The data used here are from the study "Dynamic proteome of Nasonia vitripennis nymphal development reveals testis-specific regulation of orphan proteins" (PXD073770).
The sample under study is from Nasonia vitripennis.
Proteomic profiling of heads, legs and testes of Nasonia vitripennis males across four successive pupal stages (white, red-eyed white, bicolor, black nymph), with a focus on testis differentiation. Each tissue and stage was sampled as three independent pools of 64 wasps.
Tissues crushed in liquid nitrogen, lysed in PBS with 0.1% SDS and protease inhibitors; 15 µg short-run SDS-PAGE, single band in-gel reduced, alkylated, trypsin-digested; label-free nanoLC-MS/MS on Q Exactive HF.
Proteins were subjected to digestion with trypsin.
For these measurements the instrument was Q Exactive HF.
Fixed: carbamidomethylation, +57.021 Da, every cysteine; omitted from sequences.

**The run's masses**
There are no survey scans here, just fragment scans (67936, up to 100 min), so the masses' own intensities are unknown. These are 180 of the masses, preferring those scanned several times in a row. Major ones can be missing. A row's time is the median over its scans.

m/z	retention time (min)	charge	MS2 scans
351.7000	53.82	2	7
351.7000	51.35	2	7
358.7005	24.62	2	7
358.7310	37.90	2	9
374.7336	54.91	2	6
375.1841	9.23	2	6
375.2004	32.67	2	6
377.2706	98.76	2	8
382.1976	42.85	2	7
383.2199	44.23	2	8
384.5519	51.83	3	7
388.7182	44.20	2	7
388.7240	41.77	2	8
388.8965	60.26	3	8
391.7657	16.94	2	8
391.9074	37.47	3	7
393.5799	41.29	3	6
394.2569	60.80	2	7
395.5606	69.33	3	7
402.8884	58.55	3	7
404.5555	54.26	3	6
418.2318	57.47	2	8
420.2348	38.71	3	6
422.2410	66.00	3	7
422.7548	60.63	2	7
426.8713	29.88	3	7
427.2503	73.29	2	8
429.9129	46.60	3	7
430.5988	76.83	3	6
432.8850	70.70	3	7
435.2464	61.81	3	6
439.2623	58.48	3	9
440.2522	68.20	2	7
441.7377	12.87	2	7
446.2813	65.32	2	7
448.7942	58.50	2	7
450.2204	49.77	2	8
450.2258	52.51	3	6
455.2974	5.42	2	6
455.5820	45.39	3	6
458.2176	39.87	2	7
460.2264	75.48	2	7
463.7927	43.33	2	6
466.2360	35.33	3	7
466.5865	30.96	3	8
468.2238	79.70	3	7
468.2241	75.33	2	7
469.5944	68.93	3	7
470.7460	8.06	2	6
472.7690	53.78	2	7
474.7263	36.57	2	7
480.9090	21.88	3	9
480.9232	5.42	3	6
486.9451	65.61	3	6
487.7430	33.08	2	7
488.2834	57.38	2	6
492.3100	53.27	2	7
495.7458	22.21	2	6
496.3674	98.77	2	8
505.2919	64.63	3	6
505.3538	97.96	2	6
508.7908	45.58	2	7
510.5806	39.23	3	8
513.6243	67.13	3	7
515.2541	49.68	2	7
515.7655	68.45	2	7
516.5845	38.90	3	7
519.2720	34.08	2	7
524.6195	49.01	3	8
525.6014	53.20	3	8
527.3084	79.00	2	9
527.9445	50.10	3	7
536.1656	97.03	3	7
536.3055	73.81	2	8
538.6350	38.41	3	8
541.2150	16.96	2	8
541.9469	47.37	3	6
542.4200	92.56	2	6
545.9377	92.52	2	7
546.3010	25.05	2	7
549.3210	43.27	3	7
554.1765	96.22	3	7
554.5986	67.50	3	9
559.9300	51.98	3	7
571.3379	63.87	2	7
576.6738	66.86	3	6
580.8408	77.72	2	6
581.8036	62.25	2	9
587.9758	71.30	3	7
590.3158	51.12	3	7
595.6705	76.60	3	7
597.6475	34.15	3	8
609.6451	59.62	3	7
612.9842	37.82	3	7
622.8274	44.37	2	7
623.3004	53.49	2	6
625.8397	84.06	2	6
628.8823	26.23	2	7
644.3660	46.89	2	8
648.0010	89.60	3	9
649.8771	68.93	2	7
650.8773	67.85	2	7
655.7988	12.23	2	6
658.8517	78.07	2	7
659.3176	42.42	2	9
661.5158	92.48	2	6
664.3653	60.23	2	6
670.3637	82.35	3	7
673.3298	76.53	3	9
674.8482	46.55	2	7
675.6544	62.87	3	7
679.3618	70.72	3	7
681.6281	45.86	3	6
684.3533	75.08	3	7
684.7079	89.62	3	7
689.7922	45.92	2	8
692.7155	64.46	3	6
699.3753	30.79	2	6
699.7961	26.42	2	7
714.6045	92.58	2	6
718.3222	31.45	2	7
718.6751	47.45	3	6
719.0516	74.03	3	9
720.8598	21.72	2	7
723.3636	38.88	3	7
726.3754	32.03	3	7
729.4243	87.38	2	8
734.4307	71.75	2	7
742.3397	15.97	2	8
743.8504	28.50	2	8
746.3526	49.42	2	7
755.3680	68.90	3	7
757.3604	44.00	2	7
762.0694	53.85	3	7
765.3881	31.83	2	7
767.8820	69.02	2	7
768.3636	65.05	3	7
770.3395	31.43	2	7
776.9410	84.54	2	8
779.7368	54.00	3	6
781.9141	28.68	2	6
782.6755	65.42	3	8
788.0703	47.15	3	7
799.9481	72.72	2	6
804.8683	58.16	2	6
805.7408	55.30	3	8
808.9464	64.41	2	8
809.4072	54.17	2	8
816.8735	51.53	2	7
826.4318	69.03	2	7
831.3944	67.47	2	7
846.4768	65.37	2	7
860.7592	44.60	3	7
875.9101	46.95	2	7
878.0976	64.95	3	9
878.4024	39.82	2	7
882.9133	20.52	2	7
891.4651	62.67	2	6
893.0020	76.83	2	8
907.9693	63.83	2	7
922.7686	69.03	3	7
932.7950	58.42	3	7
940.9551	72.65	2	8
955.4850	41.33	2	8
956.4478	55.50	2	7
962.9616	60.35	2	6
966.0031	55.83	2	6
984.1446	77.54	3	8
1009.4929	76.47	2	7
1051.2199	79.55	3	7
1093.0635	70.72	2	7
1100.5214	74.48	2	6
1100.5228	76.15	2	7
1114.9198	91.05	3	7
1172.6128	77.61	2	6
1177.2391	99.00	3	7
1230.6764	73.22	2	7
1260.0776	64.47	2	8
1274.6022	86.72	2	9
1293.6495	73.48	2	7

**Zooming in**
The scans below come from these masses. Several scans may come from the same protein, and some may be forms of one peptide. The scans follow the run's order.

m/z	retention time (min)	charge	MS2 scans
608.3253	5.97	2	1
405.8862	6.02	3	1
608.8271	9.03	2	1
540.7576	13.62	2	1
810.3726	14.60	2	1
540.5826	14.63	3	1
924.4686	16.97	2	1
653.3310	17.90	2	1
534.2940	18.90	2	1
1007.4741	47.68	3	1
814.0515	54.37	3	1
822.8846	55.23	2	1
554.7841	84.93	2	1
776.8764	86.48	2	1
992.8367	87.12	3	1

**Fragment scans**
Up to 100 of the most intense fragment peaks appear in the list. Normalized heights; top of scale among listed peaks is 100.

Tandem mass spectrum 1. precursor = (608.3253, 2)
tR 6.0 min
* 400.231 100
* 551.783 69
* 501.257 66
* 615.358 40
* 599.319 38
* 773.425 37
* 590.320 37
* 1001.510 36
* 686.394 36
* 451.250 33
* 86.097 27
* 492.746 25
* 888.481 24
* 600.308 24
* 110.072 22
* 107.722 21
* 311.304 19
Peaks accounted for:
- y3+, 400.231
- y10++, 551.783
- y9++, 501.257
- y5+, 615.358
- p-H2O++, 599.319
- y7+, 773.425
- y9+, 1001.510
- y6+, 686.394
- L/I immonium, 86.097
- y9-NH3++, 492.746
Top hit: LTNNSASKPQR
Probability correct: 0.99

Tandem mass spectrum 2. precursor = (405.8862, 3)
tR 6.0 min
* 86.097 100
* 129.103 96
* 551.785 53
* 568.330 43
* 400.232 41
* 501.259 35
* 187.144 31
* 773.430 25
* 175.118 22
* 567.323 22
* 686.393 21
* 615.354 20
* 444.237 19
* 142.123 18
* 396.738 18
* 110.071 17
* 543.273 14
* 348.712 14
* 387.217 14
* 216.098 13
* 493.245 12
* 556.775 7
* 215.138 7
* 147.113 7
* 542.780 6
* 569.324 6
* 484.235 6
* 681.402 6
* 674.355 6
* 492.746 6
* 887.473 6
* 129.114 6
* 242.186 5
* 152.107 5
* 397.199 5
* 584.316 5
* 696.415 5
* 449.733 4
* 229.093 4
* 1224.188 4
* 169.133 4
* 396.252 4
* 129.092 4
The same neutral mass as scan 1, at another charge and at about the same time. The peaks in common include scan 1's y3+, y5+, y6+, y7+, y9++ and y10++.
Peaks accounted for:
- L/I immonium, 86.097
- y10++, 551.785
- y3+, 400.232
- y9++, 501.259
- a2+, 187.144
- y7+, 773.430
- y1+, 175.118
- y6+, 686.393
- y5+, 615.354
- y8++, 444.237
- y10-NH3++, 543.273
- y7++, 387.217
- TN internal, 216.098
- b2+, 215.138
- y10-H2O++, 542.780
- y9-NH3++, 492.746
- y8+, 887.473
- R immonium, 129.114
- NN internal, 229.093
Top hit: LTNNSASKPQR
Probability correct: 0.99

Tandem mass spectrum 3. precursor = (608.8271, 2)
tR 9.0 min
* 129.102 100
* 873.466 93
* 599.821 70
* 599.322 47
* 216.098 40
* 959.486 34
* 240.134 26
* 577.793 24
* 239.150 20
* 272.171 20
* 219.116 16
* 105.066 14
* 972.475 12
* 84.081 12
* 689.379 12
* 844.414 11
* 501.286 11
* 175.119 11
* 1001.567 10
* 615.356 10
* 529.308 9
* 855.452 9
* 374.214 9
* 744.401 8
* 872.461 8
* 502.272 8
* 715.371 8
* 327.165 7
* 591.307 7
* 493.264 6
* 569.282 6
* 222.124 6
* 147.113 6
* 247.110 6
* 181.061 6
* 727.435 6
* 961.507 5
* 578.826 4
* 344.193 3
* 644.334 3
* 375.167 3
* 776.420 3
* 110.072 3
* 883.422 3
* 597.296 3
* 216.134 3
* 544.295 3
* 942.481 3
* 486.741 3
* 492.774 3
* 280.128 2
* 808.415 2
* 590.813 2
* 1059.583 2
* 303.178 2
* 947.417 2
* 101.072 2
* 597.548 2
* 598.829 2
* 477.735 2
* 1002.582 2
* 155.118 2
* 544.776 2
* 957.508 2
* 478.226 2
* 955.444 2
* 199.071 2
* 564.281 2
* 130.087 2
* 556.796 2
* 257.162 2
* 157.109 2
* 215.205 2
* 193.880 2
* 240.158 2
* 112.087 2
Peaks accounted for:
- y1-H2O+, 129.102
- y9+, 873.466
- p-H2O++, 599.821
- b2+, 216.098
- K-NH3 immonium, 84.081
- y7+, 689.379
- y10++, 501.286
- y10+, 1001.567
- y9-H2O+, 855.452
- b3-NH3+, 327.165
- y5+, 493.264
- y1+, 147.113
- b3+, 344.193
- y8+, 776.420
- y2-H2O+, 216.134
- y10-NH3++, 492.774
- b8-NH3+, 808.415
- Q immonium, 101.072
- b2-NH3+, 199.071
- y1-NH3+, 130.087
- y11-NH3++, 556.796
Top hit: SQKPSPVTGTSK
Probability correct: 0.90
Runners-up: QKSQELQAQR selected as M+1, probability 0.10
Looks chimeric with: M(ox)VQEADKEPR/2 at m/z 609.79, with y1+ 175.119, b2+ 247.110, y2+ 272.171, y4+ 529.308, y5+ 644.334, y6+ 715.371, y7+ 844.414, b8+ 947.417, y8+ 972.475

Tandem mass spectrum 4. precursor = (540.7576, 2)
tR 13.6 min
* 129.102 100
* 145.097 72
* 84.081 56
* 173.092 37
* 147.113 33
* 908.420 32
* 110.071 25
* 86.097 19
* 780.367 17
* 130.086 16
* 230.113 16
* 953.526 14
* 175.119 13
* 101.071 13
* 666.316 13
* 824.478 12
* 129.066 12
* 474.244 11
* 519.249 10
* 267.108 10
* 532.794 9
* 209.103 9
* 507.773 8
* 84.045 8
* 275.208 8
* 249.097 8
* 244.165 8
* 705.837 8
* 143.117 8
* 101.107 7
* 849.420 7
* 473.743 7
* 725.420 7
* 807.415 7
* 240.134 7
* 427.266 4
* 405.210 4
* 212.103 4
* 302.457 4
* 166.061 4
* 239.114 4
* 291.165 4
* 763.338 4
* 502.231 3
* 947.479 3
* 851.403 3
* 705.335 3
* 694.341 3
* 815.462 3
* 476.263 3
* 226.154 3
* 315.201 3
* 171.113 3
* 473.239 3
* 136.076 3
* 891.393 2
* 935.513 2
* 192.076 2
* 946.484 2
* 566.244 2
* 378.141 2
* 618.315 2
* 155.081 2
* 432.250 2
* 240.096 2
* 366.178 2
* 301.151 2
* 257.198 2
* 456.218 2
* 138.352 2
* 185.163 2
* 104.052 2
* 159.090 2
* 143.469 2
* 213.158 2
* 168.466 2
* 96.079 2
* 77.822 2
Peaks accounted for:
- y1-H2O+, 129.102
- a2+, 145.097
- K-NH3 immonium, 84.081
- b2+, 173.092
- y1+, 147.113
- y9+, 908.420
- y7+, 780.367
- y1-NH3+, 130.086
- b3+, 230.113
- y6+, 666.316
- y5+, 519.249
- K immonium, 101.107
- y4+, 405.210
- b3-H2O+, 212.103
- y3+, 291.165
- y7-NH3+, 763.338
- y5-NH3+, 502.231
- y8+, 851.403
- y9-NH3+, 891.393
- b2-H2O+, 155.081
- b4+, 301.151
Top hit: TAGANFNNGSK
Probability correct: 0.99
Looks chimeric with: KEVSSYIKK/2 at m/z 541.32, with y2+ 275.208, b6+ 694.341, y6+ 725.420, b8+ 935.513, y8+ 953.526

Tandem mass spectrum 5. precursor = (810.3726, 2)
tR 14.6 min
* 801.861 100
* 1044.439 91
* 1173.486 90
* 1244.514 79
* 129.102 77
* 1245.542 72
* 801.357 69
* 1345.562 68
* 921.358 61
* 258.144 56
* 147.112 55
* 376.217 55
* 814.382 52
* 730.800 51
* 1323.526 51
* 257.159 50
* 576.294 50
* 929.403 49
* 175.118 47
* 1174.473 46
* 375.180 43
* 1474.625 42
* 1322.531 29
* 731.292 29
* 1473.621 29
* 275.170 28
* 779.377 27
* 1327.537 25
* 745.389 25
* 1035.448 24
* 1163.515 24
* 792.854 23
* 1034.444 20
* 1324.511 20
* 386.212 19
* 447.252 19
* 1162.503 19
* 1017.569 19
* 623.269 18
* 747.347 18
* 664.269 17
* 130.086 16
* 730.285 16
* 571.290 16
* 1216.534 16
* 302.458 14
Peaks accounted for:
- p-NH3++, 801.861
- b9+, 1044.439
- b10+, 1173.486
- b11+, 1244.514
- y1-H2O+, 129.102
- y11+, 1245.542
- p-H2O++, 801.357
- b12+, 1345.562
- y2-NH3+, 258.144
- y1+, 147.112
- y3+, 376.217
- b7+, 814.382
- y2-H2O+, 257.159
- y5+, 576.294
- b8+, 929.403
- b3+, 375.180
- b13+ iso1, 1474.625
- b13+, 1473.621
- y2+, 275.170
- b12-H2O+, 1327.537
- y4+, 447.252
- y11++, 623.269
- b12-H2O++, 664.269
- y1-NH3+, 130.086
- b5+, 571.290
Top hit: MSRPVQDDDEATQK
Probability correct: 0.99
Looks chimeric with: GTHCQICTNCPNR/2 at m/z 809.34, with y1+ 175.118, y3+ 386.212, y7+ 921.358, y8+ 1034.444, y9+ 1162.503, y10+ 1322.531

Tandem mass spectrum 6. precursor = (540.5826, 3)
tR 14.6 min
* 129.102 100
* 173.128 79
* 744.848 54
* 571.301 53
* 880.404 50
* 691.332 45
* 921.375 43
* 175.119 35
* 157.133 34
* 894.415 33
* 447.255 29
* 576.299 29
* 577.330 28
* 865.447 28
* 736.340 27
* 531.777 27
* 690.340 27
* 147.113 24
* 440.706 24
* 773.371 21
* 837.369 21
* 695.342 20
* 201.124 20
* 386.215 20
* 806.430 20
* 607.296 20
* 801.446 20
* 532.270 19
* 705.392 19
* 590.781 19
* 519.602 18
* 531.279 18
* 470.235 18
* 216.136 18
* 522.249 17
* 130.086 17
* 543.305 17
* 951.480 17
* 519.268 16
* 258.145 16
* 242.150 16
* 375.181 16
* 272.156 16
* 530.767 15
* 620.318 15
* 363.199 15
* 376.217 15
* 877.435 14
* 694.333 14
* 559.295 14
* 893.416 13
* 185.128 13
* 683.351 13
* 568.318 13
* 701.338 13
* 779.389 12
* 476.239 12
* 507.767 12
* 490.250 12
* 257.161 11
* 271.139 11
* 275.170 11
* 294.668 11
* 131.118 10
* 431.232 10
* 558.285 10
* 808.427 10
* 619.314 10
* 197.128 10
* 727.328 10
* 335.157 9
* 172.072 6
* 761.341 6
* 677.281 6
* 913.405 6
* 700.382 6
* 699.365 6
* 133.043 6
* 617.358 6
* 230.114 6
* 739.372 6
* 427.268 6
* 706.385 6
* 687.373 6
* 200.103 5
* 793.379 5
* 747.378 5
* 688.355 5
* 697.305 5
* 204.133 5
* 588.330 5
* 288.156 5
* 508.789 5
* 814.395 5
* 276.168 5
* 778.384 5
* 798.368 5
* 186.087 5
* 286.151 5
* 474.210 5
The same neutral mass as scan 5, at another charge and at about the same time. Recurring here: scan 5's b3+, b5+, b7+, y1+, y2+, y3+, y4+ and y5+.
Peaks accounted for:
- y1-H2O+, 129.102
- y13++, 744.848
- b5+, 571.301
- y6+, 691.332
- y8+, 921.375
- y4+, 447.255
- y5+, 576.299
- y13-NH3++, 736.340
- y1+, 147.113
- y1-NH3+, 130.086
- a5+, 543.305
- y2-NH3+, 258.145
- b3+, 375.181
- y3+, 376.217
- y12++, 701.338
- y2-H2O+, 257.161
- y2+, 275.170
- y5-H2O+, 558.285
- b6+, 699.365
- b7+, 814.395
- b5++, 286.151
Top hit: MSRPVQDDDEATQK
Probability correct: 0.99

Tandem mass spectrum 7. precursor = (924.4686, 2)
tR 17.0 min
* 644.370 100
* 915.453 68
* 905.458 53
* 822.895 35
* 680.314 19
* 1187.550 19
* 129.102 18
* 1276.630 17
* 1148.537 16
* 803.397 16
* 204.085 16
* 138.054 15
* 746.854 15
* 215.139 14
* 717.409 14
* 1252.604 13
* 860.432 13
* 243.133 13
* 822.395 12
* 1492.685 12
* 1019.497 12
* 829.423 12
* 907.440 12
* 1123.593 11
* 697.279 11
Peaks accounted for:
- p-H2O++, 915.453
- y8+, 905.458
- y6+, 680.314
- y1-H2O+, 129.102
- y11+, 1276.630
- y10+, 1148.537
- y14++, 803.397
- y13++, 746.854
- a2+, 215.139
- b2+, 243.133
- y13+, 1492.685
- y9+, 1019.497
- b7+, 829.423
Top hit: EILSEKENPKTEESSK
Probability correct: 0.90

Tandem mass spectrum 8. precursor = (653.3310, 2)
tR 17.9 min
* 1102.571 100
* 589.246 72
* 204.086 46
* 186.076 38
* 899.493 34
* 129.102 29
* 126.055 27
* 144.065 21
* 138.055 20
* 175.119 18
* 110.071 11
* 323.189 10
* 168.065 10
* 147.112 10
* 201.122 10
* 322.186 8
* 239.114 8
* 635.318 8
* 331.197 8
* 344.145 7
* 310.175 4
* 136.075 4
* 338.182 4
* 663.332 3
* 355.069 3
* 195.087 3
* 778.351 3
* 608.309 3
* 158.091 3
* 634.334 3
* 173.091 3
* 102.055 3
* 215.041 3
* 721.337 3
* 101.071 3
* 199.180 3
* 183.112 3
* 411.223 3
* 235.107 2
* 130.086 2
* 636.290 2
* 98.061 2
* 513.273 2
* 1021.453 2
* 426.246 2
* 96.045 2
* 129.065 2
Peaks accounted for: -
Top hit: no reliable match

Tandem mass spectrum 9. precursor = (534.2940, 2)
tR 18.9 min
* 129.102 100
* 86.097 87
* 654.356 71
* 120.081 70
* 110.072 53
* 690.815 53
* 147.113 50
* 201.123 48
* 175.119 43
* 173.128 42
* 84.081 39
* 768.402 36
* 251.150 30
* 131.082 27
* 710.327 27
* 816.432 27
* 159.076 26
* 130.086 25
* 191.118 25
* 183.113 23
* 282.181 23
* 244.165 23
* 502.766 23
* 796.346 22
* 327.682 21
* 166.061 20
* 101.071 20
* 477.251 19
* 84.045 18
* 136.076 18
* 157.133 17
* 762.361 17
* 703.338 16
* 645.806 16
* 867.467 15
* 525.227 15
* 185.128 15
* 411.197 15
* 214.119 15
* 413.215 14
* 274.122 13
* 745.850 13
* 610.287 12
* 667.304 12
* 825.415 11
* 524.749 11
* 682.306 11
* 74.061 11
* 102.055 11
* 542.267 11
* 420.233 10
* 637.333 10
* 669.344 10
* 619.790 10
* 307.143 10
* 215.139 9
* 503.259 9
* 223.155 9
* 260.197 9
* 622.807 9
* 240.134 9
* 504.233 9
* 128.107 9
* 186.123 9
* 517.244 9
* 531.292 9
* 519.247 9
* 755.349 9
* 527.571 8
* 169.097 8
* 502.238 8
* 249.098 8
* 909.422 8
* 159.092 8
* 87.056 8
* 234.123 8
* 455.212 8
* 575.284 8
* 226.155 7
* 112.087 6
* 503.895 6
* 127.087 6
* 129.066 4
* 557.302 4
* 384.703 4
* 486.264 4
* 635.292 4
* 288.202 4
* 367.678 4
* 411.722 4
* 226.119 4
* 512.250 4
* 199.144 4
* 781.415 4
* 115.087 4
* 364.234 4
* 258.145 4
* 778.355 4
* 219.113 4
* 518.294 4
Peaks accounted for:
- y1-H2O+, 129.102
- y6+, 654.356
- y1+, 147.113
- b2+, 201.123
- a2+, 173.128
- K-NH3 immonium, 84.081
- y7+, 768.402
- y1-NH3+, 130.086
- b2-H2O+, 183.113
- b3-H2O+, 282.181
- y2+, 244.165
- y6++, 327.682
- Q immonium, 101.071
- Q-NH3 immonium, 84.045
- y8+, 867.467
- PANQ internal, 411.197
- T immonium, 74.061
- y6-NH3+, 637.333
- N immonium, 87.056
- y2-H2O+, 226.155
- y5+, 557.302
- y7++, 384.703
- y4+, 486.264
Top hit: VTVNPANQPK
Probability correct: 0.99

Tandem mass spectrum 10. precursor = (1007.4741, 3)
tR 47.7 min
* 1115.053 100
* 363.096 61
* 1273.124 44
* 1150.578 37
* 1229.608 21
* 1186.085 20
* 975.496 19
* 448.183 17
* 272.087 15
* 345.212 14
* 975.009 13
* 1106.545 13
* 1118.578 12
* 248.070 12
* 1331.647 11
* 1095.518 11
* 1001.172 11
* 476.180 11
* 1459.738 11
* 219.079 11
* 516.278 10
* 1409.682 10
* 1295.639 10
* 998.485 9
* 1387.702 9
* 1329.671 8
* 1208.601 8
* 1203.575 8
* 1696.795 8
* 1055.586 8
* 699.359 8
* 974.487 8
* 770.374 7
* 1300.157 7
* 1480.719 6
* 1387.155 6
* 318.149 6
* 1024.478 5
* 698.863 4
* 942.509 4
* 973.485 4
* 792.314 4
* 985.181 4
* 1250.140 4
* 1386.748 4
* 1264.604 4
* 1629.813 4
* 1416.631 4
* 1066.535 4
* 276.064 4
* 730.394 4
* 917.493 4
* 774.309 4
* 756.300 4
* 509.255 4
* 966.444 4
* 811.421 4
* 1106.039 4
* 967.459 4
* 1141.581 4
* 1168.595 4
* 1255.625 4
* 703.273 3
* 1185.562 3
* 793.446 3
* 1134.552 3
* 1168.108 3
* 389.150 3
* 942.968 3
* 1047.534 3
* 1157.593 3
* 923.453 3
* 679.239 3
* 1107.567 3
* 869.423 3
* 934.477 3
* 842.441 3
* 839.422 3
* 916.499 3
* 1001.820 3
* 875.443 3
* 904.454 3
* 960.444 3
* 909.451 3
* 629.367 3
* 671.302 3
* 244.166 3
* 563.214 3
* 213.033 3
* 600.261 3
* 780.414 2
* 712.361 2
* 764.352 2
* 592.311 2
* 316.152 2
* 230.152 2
Peaks accounted for:
- y21++, 1115.053
- b3+, 363.096
- y25++, 1273.124
- y22++, 1150.578
- y24++, 1229.608
- y23++, 1186.085
- a4+, 448.183
- y3+, 345.212
- y21-NH3++, 1106.545
- b2+, 248.070
- y12+, 1331.647
- b4+, 476.180
- y13+, 1459.738
- y5+, 516.278
- y26++, 1329.671
- y11+, 1203.575
- b27++, 1387.155
- b20++, 1024.478
- y9+, 973.485
- b8+, 792.314
- y25-NH3++, 1264.604
- y15+, 1629.813
- y20++, 1066.535
- CD internal, 276.064
- b8-H2O+, 774.309
- y21-H2O++, 1106.039
- y22-H2O++, 1141.581
- b7-H2O+, 703.273
- y11-H2O+, 1185.562
- CDI internal, 389.150
- y17++, 923.453
- y8-NH3+, 842.441
- p-NH3+++, 1001.820
- y6+, 629.367
- b5+, 563.214
- PGQTSE internal, 600.261
- DIS internal, 316.152
- y2-H2O+, 230.152
Top hit: SCDISSAAPGQTSEAVKQETNETLGNPTK
Probability correct: 0.99

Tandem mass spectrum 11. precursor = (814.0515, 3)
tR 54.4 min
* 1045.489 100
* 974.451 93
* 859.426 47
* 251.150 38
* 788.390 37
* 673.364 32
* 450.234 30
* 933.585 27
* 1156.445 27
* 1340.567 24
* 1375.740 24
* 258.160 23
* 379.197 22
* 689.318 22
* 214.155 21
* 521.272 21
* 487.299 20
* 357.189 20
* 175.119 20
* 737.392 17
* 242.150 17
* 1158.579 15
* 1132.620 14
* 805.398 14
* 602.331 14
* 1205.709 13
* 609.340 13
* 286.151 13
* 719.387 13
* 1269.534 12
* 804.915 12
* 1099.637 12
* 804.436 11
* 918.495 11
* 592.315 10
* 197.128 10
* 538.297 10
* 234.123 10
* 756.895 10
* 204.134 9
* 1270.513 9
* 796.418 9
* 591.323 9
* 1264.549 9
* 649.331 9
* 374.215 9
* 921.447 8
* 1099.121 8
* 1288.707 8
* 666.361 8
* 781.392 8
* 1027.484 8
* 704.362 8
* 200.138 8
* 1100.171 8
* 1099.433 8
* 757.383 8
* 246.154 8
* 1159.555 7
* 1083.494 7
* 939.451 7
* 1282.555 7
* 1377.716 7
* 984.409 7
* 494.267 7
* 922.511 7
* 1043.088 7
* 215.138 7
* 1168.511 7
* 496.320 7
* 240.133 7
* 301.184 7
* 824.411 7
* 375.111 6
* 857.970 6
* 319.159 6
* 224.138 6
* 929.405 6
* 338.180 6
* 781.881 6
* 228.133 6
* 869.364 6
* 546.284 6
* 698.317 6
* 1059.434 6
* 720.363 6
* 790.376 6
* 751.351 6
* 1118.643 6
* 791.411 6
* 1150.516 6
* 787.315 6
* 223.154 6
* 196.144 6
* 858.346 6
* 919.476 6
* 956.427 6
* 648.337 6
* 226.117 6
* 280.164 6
Peaks accounted for:
- y10+, 1045.489
- y9+, 974.451
- y8+, 859.426
- y7+, 788.390
- y6+, 673.364
- b5-NH3+, 450.234
- b4-NH3+, 379.197
- LQ-CO internal, 214.155
- b6-NH3+, 521.272
- y4+, 487.299
- y3-NH3+, 357.189
- y1+, 175.119
- b9+, 737.392
- LQ internal, 242.150
- y11+, 1158.579
- y5+, 602.331
- b7+, 609.340
- b9-H2O+, 719.387
- b7-NH3+, 592.315
- PV internal, 197.128
- b6+, 538.297
- b7-H2O+, 591.323
- b15-H2O+, 1264.549
- b8-NH3+, 649.331
- y3+, 374.215
- b11-H2O+, 921.447
- b8+, 666.361
- y10-H2O+, 1027.484
- NL-CO internal, 200.138
- y2+, 246.154
- b11+, 939.451
- b15+, 1282.555
- b14+, 1168.511
- b10+, 824.411
- SDGD internal, 375.111
- NL internal, 228.133
- b9-NH3+, 720.363
- y15++, 751.351
- b14-H2O+, 1150.516
- y9-H2O+, 956.427
- b8-H2O+, 648.337
- b2+, 226.117
Top hit: QPVAAAAGASDGDGNLADADADLQAR
Probability correct: 0.99

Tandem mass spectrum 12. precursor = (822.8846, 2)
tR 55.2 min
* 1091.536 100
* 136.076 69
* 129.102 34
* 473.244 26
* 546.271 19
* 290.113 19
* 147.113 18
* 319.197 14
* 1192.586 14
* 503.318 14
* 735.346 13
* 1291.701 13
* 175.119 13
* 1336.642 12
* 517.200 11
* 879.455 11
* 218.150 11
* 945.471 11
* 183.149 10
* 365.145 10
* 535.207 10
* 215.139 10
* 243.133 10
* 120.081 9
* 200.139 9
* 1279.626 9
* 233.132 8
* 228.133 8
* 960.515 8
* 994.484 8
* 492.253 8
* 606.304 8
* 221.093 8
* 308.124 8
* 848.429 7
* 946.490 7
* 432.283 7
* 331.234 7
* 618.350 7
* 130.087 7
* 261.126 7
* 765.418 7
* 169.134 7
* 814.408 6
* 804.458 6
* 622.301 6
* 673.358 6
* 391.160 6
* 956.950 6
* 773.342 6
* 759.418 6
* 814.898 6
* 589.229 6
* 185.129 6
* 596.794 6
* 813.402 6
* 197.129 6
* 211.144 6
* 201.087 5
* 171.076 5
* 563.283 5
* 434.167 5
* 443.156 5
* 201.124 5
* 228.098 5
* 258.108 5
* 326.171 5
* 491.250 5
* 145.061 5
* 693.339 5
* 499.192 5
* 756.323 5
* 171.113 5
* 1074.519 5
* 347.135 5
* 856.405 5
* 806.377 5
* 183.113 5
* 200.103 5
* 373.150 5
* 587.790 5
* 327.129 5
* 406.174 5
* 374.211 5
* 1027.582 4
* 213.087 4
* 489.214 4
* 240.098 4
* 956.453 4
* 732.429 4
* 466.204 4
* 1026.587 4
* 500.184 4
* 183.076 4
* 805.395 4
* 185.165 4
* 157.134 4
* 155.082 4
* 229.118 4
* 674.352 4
Peaks accounted for: -
Top hit: none found

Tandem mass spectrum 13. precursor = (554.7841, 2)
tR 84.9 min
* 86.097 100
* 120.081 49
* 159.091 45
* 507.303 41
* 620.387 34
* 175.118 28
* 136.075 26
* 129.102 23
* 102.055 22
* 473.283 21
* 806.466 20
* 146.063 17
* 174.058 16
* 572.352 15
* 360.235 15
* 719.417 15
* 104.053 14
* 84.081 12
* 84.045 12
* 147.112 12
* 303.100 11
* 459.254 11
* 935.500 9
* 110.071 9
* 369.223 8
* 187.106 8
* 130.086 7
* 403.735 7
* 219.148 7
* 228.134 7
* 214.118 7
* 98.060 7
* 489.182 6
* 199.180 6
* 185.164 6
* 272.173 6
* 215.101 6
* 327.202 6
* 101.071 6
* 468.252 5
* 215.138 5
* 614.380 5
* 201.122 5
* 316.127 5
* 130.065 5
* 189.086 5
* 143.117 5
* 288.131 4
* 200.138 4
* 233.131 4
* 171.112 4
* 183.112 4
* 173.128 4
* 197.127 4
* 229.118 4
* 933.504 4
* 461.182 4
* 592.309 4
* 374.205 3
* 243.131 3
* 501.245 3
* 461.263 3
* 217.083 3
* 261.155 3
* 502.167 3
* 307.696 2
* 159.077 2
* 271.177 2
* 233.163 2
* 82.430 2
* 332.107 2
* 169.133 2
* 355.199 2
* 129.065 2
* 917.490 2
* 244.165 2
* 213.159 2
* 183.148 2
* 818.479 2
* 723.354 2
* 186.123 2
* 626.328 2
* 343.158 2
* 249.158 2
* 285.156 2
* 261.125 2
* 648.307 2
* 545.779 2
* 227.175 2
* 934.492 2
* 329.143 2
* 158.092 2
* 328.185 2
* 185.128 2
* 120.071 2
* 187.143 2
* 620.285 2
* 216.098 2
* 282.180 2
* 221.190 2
Peaks accounted for:
- L/I immonium, 86.097
- F immonium, 120.081
- W immonium, 159.091
- y4+, 507.303
- y5+, 620.387
- y1+, 175.118
- E immonium, 102.055
- y6+, 806.466
- a1+, 146.063
- b1+, 174.058
- y3+, 360.235
- M immonium, 104.053
- K-NH3 immonium, 84.081
- E-H2O immonium, 84.045
- b2+, 303.100
- y7-H2O++, 459.254
- y7+, 935.500
- y6++, 403.735
- b3+, 489.182
- y7++, 468.252
- EW internal, 316.127
- EW-CO internal, 288.131
- a3+, 461.182
- y7-H2O+, 917.490
- GK internal, 186.123
- p-H2O++, 545.779
- y1-NH3+, 158.092
Top hit: (ac)-MEWLFGKR
Probability correct: 0.99

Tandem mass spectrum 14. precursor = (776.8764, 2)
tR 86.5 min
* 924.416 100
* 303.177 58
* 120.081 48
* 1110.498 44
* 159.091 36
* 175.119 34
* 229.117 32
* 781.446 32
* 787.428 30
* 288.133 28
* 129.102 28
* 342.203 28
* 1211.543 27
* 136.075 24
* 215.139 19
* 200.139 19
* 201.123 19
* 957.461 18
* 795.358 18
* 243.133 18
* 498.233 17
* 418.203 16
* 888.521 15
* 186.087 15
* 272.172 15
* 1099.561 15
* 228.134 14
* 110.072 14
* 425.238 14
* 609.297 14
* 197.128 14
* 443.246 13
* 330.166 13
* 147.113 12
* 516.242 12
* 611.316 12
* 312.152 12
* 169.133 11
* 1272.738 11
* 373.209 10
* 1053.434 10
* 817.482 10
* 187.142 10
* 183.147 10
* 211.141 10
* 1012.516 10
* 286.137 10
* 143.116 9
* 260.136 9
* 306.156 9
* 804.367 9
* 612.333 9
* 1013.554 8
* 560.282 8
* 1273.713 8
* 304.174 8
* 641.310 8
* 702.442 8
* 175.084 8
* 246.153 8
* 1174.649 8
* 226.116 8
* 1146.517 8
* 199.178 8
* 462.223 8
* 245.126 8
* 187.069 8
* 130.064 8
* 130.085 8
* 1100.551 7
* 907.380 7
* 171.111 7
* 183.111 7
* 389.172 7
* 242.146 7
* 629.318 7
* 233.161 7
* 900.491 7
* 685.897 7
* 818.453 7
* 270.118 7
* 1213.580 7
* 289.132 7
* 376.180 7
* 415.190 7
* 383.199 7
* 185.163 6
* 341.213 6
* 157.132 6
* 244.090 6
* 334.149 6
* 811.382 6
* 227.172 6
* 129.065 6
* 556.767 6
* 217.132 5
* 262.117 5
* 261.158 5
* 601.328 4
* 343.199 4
Peaks accounted for:
- y7+, 924.416
- y2+, 303.177
- F immonium, 120.081
- y8+, 1110.498
- W immonium, 159.091
- y1+, 175.119
- b2+, 229.117
- b3+, 342.203
- y9+, 1211.543
- a2+, 201.123
- y3+, 418.203
- b4-H2O+, 425.238
- b4+, 443.246
- DIT internal, 330.166
- DITW internal, 516.242
- b5-H2O+, 611.316
- DIT-H2O internal, 312.152
- y7-NH3+, 907.380
- y6++, 389.172
Top hit: IDITWFPFDDQR
Probability correct: 0.99

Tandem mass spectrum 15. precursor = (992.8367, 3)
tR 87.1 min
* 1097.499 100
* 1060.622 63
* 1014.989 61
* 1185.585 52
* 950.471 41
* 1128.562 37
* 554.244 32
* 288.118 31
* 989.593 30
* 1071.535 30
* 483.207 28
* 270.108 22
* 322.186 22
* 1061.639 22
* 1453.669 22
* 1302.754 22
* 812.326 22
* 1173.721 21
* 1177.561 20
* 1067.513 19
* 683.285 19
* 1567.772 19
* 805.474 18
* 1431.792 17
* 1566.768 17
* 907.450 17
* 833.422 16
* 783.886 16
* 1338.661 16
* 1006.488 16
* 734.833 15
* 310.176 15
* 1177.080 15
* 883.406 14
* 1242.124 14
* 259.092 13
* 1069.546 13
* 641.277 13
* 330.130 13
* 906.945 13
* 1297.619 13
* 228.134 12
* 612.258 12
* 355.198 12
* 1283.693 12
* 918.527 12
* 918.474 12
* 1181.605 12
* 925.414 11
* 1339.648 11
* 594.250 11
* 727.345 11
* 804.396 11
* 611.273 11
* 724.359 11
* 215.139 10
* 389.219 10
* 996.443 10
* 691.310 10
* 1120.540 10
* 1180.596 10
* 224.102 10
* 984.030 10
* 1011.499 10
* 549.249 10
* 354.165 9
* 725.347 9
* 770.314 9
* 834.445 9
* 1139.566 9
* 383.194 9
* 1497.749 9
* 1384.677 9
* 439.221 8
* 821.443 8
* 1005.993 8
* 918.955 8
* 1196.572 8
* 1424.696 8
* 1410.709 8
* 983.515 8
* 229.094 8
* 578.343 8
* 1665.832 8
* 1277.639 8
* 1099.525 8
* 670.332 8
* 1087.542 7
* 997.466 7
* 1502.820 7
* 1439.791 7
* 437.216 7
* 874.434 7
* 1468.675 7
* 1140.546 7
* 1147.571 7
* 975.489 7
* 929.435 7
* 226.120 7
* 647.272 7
Peaks accounted for: -
Top hit: unknown

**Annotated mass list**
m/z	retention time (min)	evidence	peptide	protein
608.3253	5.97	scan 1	LTNNSASKPQR	Uncharacterized protein (A0A7M7GH81)
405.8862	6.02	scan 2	LTNNSASKPQR	Uncharacterized protein (A0A7M7GH81)
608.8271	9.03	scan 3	SQKPSPVTGTSK	Uncharacterized protein (A0A7M7LJ94)
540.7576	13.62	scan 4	TAGANFNNGSK	Uncharacterized protein (A0A7M7GH81)
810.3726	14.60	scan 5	MSRPVQDDDEATQK	Uncharacterized protein (A0A7M7LJ94)
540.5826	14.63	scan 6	MSRPVQDDDEATQK	Uncharacterized protein (A0A7M7LJ94)
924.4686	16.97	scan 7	EILSEKENPKTEESSK	Uncharacterized protein (A0A7M7GH81)
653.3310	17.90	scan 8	unknown	-
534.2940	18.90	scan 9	VTVNPANQPK	Uncharacterized protein (A0A7M7GH81)
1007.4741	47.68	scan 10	SCDISSAAPGQTSEAVKQETNETLGNPTK	Uncharacterized protein (A0A7M7GH81)
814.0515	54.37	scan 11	QPVAAAAGASDGDGNLADADADLQAR	Charged multivesicular body protein 2a (A0A7M7QVC9)
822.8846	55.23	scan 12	unknown	-
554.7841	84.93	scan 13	(ac)-MEWLFGKR	Charged multivesicular body protein 2a (A0A7M7QVC9)
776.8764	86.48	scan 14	IDITWFPFDDQR	Uncharacterized protein (A0A7M7LJ94)
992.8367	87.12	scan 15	unknown	-

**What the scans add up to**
- Scans 1, 2, 4, 7, 9 and 10: 5 peptides of Uncharacterized protein (A0A7M7GH81). These scans cover residues 326-335, 390-400, 454-464, 963-991 and 1015-1030 of its 1034 residues.
- Scans 3, 5, 6 and 14: 3 peptides of Uncharacterized protein (A0A7M7LJ94). These scans cover residues 151-162 and 347-372 of its 559 residues.
- Scans 11 and 13: 2 peptides of Charged multivesicular body protein 2a (A0A7M7QVC9). These scans cover residues 1-8 and 196-221 of its 228 residues.